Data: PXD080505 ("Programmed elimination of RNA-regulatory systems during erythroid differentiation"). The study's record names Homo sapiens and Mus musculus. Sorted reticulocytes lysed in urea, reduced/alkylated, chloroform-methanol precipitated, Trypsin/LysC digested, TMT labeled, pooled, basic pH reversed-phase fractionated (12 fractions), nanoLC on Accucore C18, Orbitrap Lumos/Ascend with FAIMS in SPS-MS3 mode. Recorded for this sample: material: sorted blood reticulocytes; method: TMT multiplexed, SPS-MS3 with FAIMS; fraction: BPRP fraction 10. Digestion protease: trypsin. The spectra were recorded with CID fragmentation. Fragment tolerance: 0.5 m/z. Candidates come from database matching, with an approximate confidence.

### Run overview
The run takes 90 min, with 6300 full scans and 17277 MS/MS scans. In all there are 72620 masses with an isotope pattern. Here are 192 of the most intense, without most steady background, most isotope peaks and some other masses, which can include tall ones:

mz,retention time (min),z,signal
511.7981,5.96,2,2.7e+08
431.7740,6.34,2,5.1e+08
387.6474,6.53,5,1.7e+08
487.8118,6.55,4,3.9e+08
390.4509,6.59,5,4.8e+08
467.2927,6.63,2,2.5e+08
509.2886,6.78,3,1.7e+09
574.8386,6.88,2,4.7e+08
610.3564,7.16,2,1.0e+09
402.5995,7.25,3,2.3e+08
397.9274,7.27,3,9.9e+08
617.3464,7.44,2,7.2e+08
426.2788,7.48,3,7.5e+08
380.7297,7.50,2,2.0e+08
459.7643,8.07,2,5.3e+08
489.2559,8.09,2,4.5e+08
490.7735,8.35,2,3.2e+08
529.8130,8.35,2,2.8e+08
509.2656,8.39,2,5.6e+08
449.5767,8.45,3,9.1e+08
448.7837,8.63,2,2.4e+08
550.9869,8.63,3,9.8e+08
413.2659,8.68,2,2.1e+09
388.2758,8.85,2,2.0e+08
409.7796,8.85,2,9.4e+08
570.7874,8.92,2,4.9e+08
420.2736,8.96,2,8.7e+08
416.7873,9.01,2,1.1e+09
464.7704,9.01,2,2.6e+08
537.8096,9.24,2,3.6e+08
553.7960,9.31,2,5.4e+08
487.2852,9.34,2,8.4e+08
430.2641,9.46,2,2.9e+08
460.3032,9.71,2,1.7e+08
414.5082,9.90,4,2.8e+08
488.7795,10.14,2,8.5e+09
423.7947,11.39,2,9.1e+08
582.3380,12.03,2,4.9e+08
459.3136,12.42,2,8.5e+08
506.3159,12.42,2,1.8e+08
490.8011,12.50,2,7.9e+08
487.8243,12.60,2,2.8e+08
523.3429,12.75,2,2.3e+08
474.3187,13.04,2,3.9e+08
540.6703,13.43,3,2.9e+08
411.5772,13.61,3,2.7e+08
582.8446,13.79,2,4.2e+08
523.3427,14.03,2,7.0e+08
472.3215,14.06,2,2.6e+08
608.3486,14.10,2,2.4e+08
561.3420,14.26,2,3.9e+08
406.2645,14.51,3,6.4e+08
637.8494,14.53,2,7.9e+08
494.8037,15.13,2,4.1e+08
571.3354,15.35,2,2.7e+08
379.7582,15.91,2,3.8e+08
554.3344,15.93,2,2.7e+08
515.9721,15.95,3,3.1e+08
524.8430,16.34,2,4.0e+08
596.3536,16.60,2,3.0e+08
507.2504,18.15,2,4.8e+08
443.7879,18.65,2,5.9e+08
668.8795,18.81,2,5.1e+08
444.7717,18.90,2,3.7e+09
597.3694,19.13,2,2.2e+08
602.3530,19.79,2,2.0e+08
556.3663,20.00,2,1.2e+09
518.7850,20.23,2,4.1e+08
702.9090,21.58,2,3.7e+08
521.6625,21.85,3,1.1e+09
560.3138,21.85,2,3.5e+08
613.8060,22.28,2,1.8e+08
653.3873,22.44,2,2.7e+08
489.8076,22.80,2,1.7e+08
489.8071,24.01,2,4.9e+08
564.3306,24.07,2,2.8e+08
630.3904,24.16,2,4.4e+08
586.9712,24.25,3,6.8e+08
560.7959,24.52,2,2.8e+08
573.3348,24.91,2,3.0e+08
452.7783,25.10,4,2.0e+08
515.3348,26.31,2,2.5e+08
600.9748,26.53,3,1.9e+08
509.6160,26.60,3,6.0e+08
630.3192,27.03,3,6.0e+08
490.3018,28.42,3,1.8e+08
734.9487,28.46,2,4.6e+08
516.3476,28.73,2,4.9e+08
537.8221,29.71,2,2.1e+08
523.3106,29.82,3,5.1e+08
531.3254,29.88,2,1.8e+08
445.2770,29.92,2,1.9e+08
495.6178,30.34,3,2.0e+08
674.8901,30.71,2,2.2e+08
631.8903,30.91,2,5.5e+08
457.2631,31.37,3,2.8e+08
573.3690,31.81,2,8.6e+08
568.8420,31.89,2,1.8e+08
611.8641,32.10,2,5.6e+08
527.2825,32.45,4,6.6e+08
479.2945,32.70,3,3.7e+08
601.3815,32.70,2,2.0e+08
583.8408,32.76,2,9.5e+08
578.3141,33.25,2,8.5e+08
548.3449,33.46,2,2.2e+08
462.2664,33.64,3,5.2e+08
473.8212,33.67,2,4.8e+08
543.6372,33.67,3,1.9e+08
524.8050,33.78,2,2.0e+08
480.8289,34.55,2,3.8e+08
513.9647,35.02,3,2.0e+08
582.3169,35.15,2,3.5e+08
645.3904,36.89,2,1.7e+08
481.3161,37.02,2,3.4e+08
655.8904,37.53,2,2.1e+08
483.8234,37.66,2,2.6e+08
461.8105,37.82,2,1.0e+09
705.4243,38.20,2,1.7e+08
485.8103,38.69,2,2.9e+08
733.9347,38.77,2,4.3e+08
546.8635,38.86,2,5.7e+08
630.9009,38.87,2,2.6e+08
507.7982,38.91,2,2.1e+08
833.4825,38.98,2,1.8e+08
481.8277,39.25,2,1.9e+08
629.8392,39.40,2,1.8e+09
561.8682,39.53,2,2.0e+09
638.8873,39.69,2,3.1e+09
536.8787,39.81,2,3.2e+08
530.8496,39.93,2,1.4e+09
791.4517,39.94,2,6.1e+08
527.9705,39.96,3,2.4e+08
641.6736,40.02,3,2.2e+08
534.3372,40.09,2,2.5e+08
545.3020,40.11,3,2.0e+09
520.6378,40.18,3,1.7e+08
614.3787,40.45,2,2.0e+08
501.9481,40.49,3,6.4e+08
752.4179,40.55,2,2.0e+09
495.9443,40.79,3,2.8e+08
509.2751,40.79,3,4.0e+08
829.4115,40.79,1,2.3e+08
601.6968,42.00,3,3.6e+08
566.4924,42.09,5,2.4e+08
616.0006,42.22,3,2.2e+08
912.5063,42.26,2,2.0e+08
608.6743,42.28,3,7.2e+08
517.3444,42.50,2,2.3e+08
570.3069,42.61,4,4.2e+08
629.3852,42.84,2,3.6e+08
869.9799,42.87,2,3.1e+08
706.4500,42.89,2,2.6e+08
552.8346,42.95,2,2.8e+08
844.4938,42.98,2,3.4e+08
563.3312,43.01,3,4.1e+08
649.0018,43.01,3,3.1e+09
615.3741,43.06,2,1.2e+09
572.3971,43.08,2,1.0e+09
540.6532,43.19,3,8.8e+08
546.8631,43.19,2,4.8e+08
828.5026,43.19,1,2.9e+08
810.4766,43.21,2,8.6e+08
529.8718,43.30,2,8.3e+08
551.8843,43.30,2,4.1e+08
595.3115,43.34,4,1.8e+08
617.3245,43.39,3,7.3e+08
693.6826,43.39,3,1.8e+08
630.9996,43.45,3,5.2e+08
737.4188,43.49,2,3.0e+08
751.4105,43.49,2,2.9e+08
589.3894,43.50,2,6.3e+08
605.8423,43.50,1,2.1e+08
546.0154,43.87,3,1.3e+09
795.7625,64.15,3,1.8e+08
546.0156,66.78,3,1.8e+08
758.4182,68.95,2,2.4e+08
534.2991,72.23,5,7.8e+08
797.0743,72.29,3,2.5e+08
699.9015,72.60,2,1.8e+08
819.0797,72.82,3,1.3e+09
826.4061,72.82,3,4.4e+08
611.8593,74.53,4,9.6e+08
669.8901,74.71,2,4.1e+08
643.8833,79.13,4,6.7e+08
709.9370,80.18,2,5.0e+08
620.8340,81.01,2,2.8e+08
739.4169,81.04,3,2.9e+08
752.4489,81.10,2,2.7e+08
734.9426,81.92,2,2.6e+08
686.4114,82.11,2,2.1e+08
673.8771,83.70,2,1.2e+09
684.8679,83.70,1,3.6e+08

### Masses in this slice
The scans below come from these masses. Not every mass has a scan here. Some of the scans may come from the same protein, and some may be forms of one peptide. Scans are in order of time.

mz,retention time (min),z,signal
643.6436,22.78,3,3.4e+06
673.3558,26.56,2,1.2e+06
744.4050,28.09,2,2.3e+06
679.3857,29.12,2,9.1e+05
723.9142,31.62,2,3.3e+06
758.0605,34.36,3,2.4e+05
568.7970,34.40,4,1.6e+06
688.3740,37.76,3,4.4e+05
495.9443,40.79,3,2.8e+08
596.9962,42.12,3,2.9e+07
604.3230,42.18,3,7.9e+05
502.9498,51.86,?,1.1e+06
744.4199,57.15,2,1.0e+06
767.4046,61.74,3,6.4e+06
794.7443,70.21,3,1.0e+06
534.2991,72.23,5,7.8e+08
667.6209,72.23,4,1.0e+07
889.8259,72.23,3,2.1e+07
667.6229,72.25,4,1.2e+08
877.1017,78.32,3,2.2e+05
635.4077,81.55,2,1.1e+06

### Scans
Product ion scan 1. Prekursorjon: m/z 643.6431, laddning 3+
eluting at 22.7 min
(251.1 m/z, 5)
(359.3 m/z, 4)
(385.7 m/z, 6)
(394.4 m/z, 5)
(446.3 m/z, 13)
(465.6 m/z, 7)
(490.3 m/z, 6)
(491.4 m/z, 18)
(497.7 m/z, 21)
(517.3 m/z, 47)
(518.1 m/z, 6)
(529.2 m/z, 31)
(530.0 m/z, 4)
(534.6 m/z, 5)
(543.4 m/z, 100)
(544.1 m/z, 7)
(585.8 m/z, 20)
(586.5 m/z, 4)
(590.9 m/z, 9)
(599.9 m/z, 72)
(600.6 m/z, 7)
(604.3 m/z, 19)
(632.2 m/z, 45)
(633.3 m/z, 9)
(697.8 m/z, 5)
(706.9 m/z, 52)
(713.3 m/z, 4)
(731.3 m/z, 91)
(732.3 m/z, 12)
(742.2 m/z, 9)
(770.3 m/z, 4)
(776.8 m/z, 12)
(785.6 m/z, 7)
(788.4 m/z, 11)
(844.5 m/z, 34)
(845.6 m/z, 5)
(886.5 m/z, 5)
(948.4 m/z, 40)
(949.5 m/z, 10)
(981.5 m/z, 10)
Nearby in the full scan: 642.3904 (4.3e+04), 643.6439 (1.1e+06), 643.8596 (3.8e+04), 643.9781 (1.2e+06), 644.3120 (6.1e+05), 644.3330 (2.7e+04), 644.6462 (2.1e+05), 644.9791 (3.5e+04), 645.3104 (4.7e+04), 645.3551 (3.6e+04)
Peak labels:
- y3, 359.3
- y4, 446.3
- b2, 490.3
- y9^2, 491.4
- y5, 517.3
- y5 M+1, 518.1
- b7^2, 543.4
- b8-H2O^2, 590.9
- b8^2, 599.9
- b3, 604.3
- y6, 632.2
- y6 M+1, 633.3
- b10-H2O^2, 697.8
- b10^2, 706.9
- y7, 731.3
- y7 M+1, 732.3
- b11^2, 742.2
- b5, 788.4
- y8, 844.5
- y8 M+1, 845.6
- b6, 948.4
- b6 M+1, 949.5
- y9, 981.5
Best match: (+229.16)-MENPSC(+57.02)HLVDASPSR
Match confidence: 0.99
Source protein: UMP-CMP kinase 2, mitochondrial (Cmpk2, Q3U5Q7)

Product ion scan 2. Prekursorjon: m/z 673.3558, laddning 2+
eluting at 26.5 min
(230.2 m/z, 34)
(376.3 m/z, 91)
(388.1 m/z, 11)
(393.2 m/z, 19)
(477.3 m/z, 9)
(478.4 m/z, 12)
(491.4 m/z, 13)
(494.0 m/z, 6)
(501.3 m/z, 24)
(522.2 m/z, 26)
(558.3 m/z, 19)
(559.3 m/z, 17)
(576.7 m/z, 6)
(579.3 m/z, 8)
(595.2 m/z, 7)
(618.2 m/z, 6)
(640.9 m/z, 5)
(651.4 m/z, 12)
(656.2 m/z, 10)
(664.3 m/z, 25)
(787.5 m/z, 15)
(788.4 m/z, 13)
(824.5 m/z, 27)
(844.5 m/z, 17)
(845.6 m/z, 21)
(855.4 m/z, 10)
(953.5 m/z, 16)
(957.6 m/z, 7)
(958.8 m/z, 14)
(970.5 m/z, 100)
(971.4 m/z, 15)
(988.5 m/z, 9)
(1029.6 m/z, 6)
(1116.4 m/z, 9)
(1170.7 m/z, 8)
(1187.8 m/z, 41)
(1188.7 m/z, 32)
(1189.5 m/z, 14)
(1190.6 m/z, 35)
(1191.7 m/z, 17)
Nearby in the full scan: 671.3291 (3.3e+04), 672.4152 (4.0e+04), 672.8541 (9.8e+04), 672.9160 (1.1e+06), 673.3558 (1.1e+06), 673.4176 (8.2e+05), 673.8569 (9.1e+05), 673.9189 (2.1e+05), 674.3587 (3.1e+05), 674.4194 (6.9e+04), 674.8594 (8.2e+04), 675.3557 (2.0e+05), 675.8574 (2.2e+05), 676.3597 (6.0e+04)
Peak labels:
- y1, 376.3
- b1, 393.2
- y6^2, 477.3
- y2, 491.4
- b2, 522.2
- b3, 579.3
- p-H2O^2, 664.3
- y5, 824.5
- b5, 855.4
- y6, 953.5
- b6, 970.5
- b6 M+1, 971.4
Best match: (+229.16)-YEGFEDK(+229.16)
Match confidence: 0.98
Source protein: Autophagy-related protein 2 homolog B (Atg2b, Q80XK6)

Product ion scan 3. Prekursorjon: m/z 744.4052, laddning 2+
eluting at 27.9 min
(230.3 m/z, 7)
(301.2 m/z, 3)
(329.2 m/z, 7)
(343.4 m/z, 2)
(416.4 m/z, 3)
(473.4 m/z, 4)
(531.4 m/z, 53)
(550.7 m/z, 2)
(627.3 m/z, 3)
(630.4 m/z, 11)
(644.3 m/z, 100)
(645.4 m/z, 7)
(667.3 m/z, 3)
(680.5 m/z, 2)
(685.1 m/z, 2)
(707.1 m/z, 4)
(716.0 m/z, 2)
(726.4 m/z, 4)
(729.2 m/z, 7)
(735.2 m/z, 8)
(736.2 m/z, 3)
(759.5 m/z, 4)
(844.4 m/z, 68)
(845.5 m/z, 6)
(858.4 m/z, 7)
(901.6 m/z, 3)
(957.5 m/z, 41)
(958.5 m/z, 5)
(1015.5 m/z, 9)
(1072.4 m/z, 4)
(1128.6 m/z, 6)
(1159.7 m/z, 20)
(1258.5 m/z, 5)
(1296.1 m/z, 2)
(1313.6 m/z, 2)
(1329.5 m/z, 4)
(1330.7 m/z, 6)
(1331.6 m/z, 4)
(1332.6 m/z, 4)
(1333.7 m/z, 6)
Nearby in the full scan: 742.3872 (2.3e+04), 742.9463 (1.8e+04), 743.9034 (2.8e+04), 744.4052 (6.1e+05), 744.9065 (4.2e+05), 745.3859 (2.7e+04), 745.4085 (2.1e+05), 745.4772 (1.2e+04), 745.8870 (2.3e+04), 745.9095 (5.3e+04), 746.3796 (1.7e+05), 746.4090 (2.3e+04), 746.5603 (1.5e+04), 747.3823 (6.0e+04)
Peak labels:
- a1, 301.2
- b1, 329.2
- b2, 416.4
- y4, 473.4
- b3, 531.4
- y6-NH3, 627.3
- b4, 630.4
- y6, 644.3
- y6 M+1, 645.4
- p-H2O^2, 735.2
- y7, 759.5
- b6, 844.4
- b6 M+1, 845.5
- y8, 858.4
- b7, 901.6
- y9, 957.5
- y9 M+1, 958.5
- b8, 1015.5
- y10, 1072.4
- b9, 1128.6
- y11, 1159.7
- b11, 1313.6
Best match: (+229.16)-VSDVVDGNIQGR
Match confidence: 0.99
Source protein: Gasdermin-D (Gsdmd, Q9D8T2)

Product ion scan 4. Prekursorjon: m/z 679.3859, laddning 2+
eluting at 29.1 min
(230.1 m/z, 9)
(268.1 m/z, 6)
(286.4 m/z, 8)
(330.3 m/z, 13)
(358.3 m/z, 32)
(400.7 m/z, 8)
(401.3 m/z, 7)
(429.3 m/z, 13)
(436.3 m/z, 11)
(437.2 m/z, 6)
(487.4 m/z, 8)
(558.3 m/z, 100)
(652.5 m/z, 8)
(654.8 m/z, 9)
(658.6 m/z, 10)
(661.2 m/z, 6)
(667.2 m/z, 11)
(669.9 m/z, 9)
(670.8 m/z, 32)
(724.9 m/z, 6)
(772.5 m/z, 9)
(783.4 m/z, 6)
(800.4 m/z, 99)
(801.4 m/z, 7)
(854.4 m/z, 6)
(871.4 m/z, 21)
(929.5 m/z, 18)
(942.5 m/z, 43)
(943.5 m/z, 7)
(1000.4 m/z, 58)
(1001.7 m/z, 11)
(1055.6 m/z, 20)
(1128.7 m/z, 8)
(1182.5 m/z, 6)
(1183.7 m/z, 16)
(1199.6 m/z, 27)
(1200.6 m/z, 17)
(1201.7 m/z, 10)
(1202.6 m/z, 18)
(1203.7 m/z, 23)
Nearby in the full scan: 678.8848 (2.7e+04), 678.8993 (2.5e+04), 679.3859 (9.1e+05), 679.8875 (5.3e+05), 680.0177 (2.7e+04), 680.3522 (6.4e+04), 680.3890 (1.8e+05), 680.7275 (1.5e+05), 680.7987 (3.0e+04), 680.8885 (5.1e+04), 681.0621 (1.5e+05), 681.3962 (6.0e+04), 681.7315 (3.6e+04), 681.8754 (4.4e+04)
Peak labels:
- a1, 330.3
- b1, 358.3
- y7^2, 400.7
- a2, 401.3
- b2, 429.3
- y4, 487.4
- y5 or b3, 558.3
- p-H2O^2, 670.8
- a5, 772.5
- y7 or b5, 800.4
- b6-NH3, 854.4
- b6, 871.4
- y8, 929.5
- b7, 942.5
- b7 M+1, 943.5
- y9, 1000.4
- b8, 1055.6
- b9, 1183.7
Best match: (+229.16)-QAELEAAIQR
Match confidence: 0.99
Source protein: Putative RNA polymerase II subunit B1 CTD phosphatase Rpap2 (Rpap2, Q8VC34)

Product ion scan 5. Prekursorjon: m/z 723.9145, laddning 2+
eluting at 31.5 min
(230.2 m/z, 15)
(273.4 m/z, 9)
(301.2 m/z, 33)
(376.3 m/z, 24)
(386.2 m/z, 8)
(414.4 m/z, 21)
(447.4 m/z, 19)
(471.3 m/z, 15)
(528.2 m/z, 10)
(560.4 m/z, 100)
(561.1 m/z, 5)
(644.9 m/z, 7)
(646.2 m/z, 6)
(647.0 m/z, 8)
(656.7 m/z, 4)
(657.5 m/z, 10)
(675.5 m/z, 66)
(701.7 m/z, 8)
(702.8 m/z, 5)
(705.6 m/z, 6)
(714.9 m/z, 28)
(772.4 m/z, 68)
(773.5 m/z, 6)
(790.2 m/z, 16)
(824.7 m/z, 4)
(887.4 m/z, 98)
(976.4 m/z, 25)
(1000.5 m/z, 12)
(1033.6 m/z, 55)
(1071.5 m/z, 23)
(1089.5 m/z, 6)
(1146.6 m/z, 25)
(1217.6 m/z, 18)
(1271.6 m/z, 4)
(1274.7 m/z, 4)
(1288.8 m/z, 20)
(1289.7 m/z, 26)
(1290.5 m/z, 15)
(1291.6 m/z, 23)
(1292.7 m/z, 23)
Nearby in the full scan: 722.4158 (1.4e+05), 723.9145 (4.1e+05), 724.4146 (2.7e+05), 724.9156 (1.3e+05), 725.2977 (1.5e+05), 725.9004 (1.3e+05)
Peak labels:
- a1, 273.4
- b1, 301.2
- y1, 376.3
- a2, 386.2
- b2, 414.4
- y2, 447.4
- b3, 471.3
- b4, 528.2
- y3, 560.4
- b5 or y4-H2O, 657.5
- y4, 675.5
- p-H2O^2, 714.9
- b6, 772.4
- y5, 790.2
- b7, 887.4
- y7, 976.4
- b8, 1000.5
- y8, 1033.6
- b9, 1071.5
- y9, 1146.6
Best match: (+229.16)-ALGGEDDLAK(+229.16)
Match confidence: 0.99
Source protein: Myotubularin-related protein 12 (Mtmr12, Q80TA6)

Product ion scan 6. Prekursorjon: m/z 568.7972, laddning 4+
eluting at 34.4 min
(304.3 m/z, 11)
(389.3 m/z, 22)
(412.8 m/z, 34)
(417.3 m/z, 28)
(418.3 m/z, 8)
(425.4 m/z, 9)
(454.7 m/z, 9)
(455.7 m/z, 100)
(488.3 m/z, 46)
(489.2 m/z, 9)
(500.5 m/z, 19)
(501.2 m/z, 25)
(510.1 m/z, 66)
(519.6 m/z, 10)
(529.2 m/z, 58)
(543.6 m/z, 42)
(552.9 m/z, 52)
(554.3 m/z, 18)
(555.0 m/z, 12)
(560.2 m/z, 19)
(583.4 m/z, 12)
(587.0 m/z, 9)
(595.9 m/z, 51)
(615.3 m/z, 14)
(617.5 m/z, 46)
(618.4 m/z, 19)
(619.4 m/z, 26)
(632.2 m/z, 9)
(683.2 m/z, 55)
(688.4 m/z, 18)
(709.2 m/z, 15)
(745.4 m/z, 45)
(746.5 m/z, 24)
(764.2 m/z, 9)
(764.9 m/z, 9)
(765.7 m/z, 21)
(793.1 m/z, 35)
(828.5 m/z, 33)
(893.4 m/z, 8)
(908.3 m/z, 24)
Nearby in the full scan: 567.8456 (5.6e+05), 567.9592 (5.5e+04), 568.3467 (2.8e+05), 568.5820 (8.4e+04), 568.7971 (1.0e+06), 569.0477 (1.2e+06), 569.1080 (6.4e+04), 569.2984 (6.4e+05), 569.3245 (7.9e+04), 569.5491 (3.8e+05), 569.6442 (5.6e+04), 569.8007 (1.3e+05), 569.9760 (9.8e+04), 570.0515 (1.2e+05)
Peak labels:
- y2, 304.3
- b11^3, 412.8
- y3, 417.3
- y3 M+1, 418.3
- y8^2, 454.7
- b12^3, 455.7
- y4, 488.3
- y4 M+1, 489.2
- b13^3, 510.1
- b14^3, 529.2
- b15^3, 552.9
- b9^2, 554.3
- y10^2, 555.0
- b16^3, 595.9
- y5, 617.5
- b12^2, 683.2
- y6, 688.4
- y14^2, 709.2
- y7, 745.4
- y7 M+1, 746.5
- y15^2, 765.7
- b14^2, 793.1
- b15^2, 828.5
- b16^2, 893.4
Best match: AAWGK(+229.16)IGGHGAEYGAEALER
Match confidence: 0.99
Source protein: Hemoglobin subunit alpha (Hba, P01942) (or a close relative)

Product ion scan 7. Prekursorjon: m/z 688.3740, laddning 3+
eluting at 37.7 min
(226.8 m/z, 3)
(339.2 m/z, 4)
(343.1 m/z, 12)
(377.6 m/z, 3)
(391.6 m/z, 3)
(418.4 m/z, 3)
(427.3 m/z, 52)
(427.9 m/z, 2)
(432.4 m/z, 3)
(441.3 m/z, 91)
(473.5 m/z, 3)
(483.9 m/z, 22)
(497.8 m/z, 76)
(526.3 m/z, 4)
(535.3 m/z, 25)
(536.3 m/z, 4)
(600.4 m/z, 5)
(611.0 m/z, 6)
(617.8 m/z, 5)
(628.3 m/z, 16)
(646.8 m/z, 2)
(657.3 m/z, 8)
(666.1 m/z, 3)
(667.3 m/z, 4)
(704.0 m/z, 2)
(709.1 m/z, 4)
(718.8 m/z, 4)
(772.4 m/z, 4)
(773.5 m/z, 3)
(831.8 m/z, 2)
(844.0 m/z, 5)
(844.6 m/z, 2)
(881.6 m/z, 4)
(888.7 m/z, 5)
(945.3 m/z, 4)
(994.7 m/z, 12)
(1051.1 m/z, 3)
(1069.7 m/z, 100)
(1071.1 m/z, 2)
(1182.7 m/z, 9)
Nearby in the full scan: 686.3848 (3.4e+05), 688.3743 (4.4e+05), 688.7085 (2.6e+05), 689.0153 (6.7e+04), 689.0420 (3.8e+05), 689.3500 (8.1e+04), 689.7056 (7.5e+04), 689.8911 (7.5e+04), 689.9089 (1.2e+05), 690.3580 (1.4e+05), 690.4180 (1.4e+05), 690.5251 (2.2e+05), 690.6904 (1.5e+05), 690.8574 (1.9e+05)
Peak labels:
- b5^2, 343.1
- b7^2, 441.3
- b3-H2O, 473.5
- b8^2, 497.8
- y9^2, 535.3
- a4, 600.4
- b10^2, 611.0
- b4, 628.3
- b12^2, 704.0
- y6, 772.4
- b7, 881.6
- b15^2, 888.7
- b16^2, 945.3
- b8, 994.7
- y9, 1069.7
- y10, 1182.7
Best match: (+229.16)-SSSHGPVLPEADQQILR
Match confidence: 0.99
Source protein: Autophagy-related protein 2 homolog B (Atg2b, Q80XK6)

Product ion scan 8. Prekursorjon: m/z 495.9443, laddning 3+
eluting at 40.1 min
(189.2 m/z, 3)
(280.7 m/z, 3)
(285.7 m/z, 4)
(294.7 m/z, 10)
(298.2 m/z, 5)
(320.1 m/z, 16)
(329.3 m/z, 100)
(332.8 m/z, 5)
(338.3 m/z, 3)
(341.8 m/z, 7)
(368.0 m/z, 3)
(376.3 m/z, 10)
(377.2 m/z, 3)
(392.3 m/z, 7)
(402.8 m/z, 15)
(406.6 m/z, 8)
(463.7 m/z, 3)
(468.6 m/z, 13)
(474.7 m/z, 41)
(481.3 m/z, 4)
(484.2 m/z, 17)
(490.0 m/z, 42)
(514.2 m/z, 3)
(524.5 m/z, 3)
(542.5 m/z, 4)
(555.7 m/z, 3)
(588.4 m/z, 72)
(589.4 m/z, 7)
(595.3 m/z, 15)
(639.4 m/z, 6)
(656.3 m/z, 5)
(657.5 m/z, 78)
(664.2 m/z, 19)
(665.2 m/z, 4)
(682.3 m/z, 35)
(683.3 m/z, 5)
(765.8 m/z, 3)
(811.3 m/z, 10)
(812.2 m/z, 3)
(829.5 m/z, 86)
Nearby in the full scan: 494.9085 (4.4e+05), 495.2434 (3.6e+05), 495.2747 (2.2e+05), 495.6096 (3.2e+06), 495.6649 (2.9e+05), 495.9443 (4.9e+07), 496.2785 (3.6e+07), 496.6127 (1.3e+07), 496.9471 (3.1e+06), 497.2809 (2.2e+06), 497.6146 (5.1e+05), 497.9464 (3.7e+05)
Peak labels:
- y3^2, 280.7
- y4^2, 329.3
- b4-H2O^2, 332.8
- b4^2, 341.8
- y1, 376.3
- y5^2, 402.8
- b6^2, 463.7
- p-H2O^3, 490.0
- b3, 595.3
- y4-H2O, 639.4
- y4, 657.5
- b4, 682.3
- b4 M+1, 683.3
- b5-H2O, 811.3
- b5-H2O M+1, 812.2
- b5, 829.5
Best match: (+229.16)-M(+15.99)FASFPTT(-18.01)K(+229.16)
Match confidence: 0.70
Next best: (+229.16)-M(+15.99)FASFPT(-18.01)TK(+229.16) (confidence 0.20)
The fragments leave the site open.
Source protein: Hemoglobin subunit alpha (Hba, P01942) (or a close relative)

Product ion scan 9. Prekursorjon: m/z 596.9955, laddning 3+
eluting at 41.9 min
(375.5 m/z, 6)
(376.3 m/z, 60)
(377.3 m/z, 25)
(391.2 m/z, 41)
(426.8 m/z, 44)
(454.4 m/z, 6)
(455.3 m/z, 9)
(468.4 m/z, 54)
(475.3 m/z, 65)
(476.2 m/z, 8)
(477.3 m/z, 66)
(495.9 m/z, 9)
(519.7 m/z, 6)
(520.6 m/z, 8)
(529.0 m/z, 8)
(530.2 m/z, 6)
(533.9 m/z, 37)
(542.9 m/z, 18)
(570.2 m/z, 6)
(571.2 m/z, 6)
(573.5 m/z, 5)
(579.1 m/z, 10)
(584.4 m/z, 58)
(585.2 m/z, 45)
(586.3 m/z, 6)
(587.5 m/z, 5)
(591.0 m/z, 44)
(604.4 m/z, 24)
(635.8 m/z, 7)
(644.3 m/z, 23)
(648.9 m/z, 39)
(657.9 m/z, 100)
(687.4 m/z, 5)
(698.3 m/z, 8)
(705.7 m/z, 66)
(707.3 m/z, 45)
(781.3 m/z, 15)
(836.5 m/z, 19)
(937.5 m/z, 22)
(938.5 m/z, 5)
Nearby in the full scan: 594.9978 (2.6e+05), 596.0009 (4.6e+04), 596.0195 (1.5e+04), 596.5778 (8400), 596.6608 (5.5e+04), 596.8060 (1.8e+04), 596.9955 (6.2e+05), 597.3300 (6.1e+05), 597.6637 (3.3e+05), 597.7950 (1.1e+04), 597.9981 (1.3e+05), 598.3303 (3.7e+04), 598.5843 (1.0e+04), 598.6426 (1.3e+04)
Peak labels:
- y1, 376.3
- b4^2, 391.2
- b5^2, 426.8
- y2, 475.3
- y2 M+1, 476.2
- b6^2, 477.3
- y7-H2O^2, 495.9
- b7-H2O^2, 533.9
- b7^2, 542.9
- y8^2, 573.5
- b8-H2O^2, 584.4
- p-H2O^3, 591.0
- y3, 604.4
- b3, 644.3
- b9-H2O^2, 648.9
- b9^2, 657.9
- y4-H2O, 687.4
- b10-H2O^2, 698.3
- b10^2, 707.3
- b4, 781.3
- y5, 836.5
- y6, 937.5
- y6 M+1, 938.5
Best match: (+229.16)-LWDHATMTEVK(+229.16)
Match confidence: 0.99
Source protein: Serine-threonine kinase receptor-associated protein (Strap, Q9Z1Z2)

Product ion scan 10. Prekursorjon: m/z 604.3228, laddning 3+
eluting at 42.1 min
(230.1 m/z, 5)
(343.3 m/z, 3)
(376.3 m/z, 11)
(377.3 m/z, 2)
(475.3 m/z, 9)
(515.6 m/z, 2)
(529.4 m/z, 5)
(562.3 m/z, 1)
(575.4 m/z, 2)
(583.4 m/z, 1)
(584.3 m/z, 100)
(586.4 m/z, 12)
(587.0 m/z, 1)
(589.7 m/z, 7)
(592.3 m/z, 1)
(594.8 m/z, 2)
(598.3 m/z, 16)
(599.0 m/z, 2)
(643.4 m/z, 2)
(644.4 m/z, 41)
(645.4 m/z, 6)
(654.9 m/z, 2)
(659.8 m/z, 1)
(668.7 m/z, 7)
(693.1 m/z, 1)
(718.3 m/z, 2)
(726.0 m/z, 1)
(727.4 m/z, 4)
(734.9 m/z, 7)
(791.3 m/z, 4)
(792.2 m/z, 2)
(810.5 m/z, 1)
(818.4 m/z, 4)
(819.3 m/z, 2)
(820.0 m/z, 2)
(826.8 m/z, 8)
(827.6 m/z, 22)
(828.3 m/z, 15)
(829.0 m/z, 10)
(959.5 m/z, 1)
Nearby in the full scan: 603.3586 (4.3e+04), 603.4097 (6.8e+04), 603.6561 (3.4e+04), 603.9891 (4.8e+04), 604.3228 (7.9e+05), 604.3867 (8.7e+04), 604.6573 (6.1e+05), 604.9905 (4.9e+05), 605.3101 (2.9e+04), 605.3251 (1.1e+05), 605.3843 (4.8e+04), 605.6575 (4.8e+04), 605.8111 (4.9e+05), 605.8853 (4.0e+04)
Relative to scan 9, the neutral mass is about 21.98 Da heavier. The peaks in common include that scan's b3, y1 and y2. Moved by the same mass, divided by the ion's charge: that scan's b10^2 to 718.3, y6 to 959.5, y8^2 to 584.3.
Peak labels:
- b1, 343.3
- y1, 376.3
- y1 M+1, 377.3
- y2, 475.3
- b2, 529.4
- y8-H2O^2, 575.4
- y8^2, 584.3
- p-H2O^3, 598.3
- b3, 644.4
- b3 M+1, 645.4
- b10^2, 718.3
- y4, 727.4
- y10^2, 734.9
- y6, 959.5
Best match: (+229.16)-LWDHATMTEVK(+229.16), carrying a sodium ion in place of a proton (+21.982 Da) at an undetermined site
Match confidence: 0.90
Source protein: Serine-threonine kinase receptor-associated protein (Strap, Q9Z1Z2)

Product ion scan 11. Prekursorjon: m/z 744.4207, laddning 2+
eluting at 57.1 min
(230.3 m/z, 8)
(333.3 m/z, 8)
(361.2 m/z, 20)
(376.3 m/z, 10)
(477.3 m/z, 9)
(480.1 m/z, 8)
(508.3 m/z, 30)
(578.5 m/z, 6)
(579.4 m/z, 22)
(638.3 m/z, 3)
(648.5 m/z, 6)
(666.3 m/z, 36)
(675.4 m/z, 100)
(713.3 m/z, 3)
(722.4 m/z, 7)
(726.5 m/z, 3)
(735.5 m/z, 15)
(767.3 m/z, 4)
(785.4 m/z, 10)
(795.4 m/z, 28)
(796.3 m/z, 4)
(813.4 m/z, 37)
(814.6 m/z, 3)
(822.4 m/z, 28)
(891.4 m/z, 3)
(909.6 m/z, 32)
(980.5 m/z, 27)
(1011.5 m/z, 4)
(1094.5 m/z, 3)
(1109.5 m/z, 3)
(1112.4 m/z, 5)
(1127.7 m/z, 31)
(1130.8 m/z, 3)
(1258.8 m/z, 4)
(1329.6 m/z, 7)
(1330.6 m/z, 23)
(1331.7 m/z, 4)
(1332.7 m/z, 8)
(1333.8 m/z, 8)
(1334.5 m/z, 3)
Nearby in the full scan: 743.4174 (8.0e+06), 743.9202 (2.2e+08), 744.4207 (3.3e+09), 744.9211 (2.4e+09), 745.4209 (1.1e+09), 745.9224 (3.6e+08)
Peak labels:
- a1, 333.3
- b1, 361.2
- y1, 376.3
- y2, 477.3
- a2, 480.1
- b2, 508.3
- y3, 578.5
- b3, 579.4
- a4, 638.3
- b4-H2O, 648.5
- b4, 666.3
- y4, 675.4
- p-H2O^2, 735.5
- a5, 785.4
- b5-H2O, 795.4
- b5-H2O M+1, 796.3
- b5, 813.4
- y5, 822.4
- y6-H2O, 891.4
- y6, 909.6
- y7, 980.5
- b7, 1011.5
- b8-H2O, 1094.5
- y8-H2O, 1109.5
- b8, 1112.4
- y8, 1127.7
Best match: (+229.16)-MFASFPTTK(+229.16)
Match confidence: 0.99
Source protein: Hemoglobin subunit alpha (Hba, P01942) (or a close relative)

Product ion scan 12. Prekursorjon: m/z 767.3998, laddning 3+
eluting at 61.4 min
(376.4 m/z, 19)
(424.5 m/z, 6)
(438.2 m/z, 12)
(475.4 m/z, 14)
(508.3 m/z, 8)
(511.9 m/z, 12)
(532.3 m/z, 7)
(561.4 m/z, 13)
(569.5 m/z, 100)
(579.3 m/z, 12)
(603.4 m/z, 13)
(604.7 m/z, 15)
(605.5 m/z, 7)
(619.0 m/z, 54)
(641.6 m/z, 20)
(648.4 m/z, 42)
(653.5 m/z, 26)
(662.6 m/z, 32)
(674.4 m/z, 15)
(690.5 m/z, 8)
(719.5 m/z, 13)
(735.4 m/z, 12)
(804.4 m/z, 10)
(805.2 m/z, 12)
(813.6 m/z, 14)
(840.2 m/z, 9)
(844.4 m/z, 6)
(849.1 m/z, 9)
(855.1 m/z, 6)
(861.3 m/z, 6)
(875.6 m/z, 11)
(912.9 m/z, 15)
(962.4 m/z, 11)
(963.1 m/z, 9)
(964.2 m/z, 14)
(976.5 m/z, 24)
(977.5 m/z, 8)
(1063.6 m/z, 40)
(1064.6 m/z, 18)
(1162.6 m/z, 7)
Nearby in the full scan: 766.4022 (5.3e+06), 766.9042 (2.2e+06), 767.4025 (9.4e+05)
Peak labels: nothing assigned
Best match: no reliable match

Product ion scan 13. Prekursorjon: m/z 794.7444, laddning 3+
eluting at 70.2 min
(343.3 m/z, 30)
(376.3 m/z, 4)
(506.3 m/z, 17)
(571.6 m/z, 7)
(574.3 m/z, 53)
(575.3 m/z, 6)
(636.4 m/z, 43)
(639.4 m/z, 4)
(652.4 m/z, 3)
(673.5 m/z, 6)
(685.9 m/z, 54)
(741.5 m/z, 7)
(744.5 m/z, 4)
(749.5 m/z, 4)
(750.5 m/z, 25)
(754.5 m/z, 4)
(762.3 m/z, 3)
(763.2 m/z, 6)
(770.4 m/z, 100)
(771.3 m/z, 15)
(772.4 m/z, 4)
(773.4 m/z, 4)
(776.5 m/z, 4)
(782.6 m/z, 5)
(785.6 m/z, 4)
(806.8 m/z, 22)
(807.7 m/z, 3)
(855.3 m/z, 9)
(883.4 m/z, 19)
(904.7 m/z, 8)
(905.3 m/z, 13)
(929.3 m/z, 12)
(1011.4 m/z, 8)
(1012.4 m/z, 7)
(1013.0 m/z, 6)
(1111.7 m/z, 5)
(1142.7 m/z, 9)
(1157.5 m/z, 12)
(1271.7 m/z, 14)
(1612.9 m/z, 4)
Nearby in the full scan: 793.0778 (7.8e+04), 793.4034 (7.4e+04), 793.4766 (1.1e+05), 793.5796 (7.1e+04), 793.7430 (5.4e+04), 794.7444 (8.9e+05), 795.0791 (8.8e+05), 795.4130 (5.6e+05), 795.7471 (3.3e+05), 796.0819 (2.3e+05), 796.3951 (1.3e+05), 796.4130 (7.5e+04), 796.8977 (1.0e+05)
Peak labels:
- b1, 343.3
- y3, 376.3
- y5, 574.3
- y5 M+1, 575.3
- b9^2, 636.4
- b4, 639.4
- y6, 673.5
- b10^2, 685.9
- b11-H2O^2, 741.5
- b11^2 or b5-H2O, 750.5
- y7, 770.4
- y7 M+1, 771.3
- b12^2, 806.8
- b13^2, 855.3
- y8, 883.4
- b14^2, 905.3
- b7, 1011.4
- y10, 1111.7
- b8, 1142.7
- b9, 1271.7
- b12, 1612.9
Best match: (+229.16)-IPAQENEMEVELPVPTNSR
Match confidence: 0.99
Source protein: Kinesin-like protein KIF2C (Kif2c, Q922S8)

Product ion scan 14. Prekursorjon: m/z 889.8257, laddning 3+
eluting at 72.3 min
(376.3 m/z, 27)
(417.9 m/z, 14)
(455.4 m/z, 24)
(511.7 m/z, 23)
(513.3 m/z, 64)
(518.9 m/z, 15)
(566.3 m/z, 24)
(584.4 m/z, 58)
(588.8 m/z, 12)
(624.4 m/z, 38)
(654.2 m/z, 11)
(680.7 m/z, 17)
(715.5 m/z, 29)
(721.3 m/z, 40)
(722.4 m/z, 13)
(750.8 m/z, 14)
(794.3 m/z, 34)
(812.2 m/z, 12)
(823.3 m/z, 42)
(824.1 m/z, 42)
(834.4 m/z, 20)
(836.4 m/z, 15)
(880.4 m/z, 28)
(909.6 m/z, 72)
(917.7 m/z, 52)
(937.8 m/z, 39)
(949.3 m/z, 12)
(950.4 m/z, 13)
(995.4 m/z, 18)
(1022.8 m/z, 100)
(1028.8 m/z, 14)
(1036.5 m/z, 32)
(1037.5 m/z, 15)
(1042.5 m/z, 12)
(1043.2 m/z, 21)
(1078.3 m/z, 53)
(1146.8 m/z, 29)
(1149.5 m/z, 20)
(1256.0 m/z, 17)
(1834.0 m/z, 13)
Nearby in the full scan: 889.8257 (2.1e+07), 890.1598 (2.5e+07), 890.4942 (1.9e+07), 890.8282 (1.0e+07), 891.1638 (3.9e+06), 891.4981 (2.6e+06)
Peak labels:
- y1, 376.3
- y5^2, 417.9
- b7^2, 455.4
- b8^2, 511.7
- y2, 513.3
- y7^2, 518.9
- b4 or y3-H2O, 566.3
- y3, 584.4
- b10^2, 588.8
- b11^2, 624.4
- y10^2, 654.2
- b12^2, 680.7
- b13-H2O^2, 715.5
- y4, 721.3
- y4 M+1, 722.4
- b14-H2O^2, 750.8
- b6, 794.3
- y14^2, 823.3
- y5, 834.4
- y15^2, 880.4
- b7, 909.6
- b17^2, 917.7
- y16^2, 937.8
- y6, 949.3
- y17^2, 995.4
- y7, 1036.5
- y7 M+1, 1037.5
- b19^2 or y18-H2O^2, 1042.5
- b20^2, 1078.3
- b21^2, 1146.8
- y8, 1149.5
- b17, 1834.0
Best match: (+229.16)-AAGHLDDLPGALSALSDLHAHK(+229.16)
Match confidence: 0.99
Source protein: Hemoglobin subunit alpha (Hba, P01942) (or a close relative)

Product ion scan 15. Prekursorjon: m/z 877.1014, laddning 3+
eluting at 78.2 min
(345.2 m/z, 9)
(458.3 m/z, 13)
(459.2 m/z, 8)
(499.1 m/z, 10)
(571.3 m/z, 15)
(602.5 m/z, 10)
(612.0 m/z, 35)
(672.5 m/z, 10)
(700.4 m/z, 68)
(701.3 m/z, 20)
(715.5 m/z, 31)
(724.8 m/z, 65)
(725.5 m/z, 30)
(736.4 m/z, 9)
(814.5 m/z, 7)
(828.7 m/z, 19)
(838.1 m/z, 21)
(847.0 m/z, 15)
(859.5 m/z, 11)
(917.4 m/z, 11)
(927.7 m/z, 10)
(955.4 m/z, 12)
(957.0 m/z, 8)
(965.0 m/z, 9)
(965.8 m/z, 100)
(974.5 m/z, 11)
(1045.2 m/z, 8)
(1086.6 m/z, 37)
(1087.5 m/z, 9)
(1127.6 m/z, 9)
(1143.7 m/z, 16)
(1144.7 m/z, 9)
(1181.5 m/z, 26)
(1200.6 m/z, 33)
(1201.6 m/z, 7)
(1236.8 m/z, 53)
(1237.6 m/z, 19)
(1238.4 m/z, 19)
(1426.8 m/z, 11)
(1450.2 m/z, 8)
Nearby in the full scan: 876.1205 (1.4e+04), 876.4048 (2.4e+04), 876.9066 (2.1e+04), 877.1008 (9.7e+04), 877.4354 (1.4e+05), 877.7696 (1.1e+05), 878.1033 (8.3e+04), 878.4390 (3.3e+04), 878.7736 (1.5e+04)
Peak labels:
- b1, 345.2
- b2, 458.3
- b3, 571.3
- y8^2, 612.0
- b4, 700.4
- b4 M+1, 701.3
- y10^2, 724.8
- y5, 814.5
- b13^2 or y12-H2O^2, 828.7
- y12^2, 838.1
- y14^2, 917.4
- b7, 955.4
- y15^2, 965.8
- y6, 974.5
- b17-H2O^2, 1045.2
- y17^2, 1086.6
- b18^2, 1127.6
- b9, 1181.5
Best match: (+229.16)-DILEPSAPEPEPEC(+57.02)FGSFK(+229.16), carrying a sodium ion in place of a proton (+21.982 Da) at an undetermined site
Match confidence: 0.90
Source protein: Gasdermin-D (Gsdmd, Q9D8T2)

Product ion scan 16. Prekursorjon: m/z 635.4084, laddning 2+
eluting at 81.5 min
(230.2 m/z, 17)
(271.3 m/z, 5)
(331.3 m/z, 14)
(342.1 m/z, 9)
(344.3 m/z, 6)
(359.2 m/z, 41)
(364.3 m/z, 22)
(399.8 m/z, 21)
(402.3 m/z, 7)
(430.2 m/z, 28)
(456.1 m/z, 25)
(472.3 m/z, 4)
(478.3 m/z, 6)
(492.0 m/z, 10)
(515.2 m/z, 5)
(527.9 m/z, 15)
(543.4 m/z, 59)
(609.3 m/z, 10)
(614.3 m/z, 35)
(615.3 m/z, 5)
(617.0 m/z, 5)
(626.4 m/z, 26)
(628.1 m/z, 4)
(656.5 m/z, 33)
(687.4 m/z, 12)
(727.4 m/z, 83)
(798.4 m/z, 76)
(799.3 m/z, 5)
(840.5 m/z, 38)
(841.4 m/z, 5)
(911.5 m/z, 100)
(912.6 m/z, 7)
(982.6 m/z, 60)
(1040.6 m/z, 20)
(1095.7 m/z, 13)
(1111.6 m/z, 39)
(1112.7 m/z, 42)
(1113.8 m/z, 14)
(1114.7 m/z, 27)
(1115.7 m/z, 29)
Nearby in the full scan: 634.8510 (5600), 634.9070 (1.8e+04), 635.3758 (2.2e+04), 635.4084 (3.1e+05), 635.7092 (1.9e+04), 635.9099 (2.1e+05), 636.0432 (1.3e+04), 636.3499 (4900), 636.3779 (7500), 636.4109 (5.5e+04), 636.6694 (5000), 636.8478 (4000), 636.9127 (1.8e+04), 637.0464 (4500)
Peak labels:
- a1, 331.3
- y3-NH3, 342.1
- y3 or b1, 359.2
- y7^2, 364.3
- a2, 402.3
- b2, 430.2
- y4, 472.3
- a3, 515.2
- y5 or b3, 543.4
- y6, 614.3
- y6 M+1, 615.3
- p-H2O^2, 626.4
- b4, 656.5
- y7, 727.4
- b6, 798.4
- b6 M+1, 799.3
- y8, 840.5
- y8 M+1, 841.4
- y9 or b7, 911.5
- b8, 982.6
- b9, 1095.7
Best match: (+229.16)-EALLAALALR
Match confidence: 0.99
Source protein: Rho guanine nucleotide exchange factor 40 (Arhgef40, Q3UPH7)

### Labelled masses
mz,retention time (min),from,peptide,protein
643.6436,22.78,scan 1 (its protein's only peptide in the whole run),(+229.16)-MENPSC(+57.02)HLVDASPSR,Cmpk2 (rests on one peptide)
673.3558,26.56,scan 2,(+229.16)-YEGFEDK(+229.16),Atg2b
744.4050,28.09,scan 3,(+229.16)-VSDVVDGNIQGR,Gsdmd
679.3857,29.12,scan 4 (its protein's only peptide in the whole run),(+229.16)-QAELEAAIQR,Rpap2 (rests on one peptide)
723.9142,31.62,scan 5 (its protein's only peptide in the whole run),(+229.16)-ALGGEDDLAK(+229.16),Mtmr12 (rests on one peptide)
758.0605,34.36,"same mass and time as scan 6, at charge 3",AAWGK(+229.16)IGGHGAEYGAEALER,Hba (or a close relative)
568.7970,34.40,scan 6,AAWGK(+229.16)IGGHGAEYGAEALER,Hba (or a close relative)
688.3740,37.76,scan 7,(+229.16)-SSSHGPVLPEADQQILR,Atg2b
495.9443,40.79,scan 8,(+229.16)-M(+15.99)FASFPTT(-18.01)K(+229.16) (site uncertain),Hba (or a close relative)
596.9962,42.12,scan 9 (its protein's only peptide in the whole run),(+229.16)-LWDHATMTEVK(+229.16),Strap (rests on one peptide)
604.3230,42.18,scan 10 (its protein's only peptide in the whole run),"(+229.16)-LWDHATMTEVK(+229.16), carrying a sodium ion in place of a proton (+21.982 Da) at an undetermined site",Strap (rests on one peptide)
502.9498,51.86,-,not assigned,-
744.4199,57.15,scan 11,(+229.16)-MFASFPTTK(+229.16),Hba (or a close relative)
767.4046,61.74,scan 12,not assigned,-
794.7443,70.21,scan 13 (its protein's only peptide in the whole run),(+229.16)-IPAQENEMEVELPVPTNSR,Kif2c (rests on one peptide)
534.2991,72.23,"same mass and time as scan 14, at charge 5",(+229.16)-AAGHLDDLPGALSALSDLHAHK(+229.16),Hba (or a close relative)
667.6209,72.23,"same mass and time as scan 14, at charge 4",(+229.16)-AAGHLDDLPGALSALSDLHAHK(+229.16),Hba (or a close relative)
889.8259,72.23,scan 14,(+229.16)-AAGHLDDLPGALSALSDLHAHK(+229.16),Hba (or a close relative)
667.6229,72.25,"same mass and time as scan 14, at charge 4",(+229.16)-AAGHLDDLPGALSALSDLHAHK(+229.16),Hba (or a close relative)
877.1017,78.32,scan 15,"(+229.16)-DILEPSAPEPEPEC(+57.02)FGSFK(+229.16) plus a sodium ion in place of a proton (+21.982 Da), site not determined",Gsdmd
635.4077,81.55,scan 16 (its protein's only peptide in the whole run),(+229.16)-EALLAALALR,Arhgef40 (rests on one peptide)

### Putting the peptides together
- Scans 2 and 7: 2 peptides of Autophagy-related protein 2 homolog B (Atg2b, Q80XK6). These scans cover residues 1098-1104 and 1393-1409 of its 2075 residues.
- Scans 3 and 15: 2 peptides of Gasdermin-D (Gsdmd, Q9D8T2). These scans cover residues 64-94 of its 487 residues.
- Scans 6, 8, 11 and 14: 3 peptides of Hemoglobin subunit alpha (Hba, P01942). These scans cover residues 13-41 and 70-91 of its 142 residues.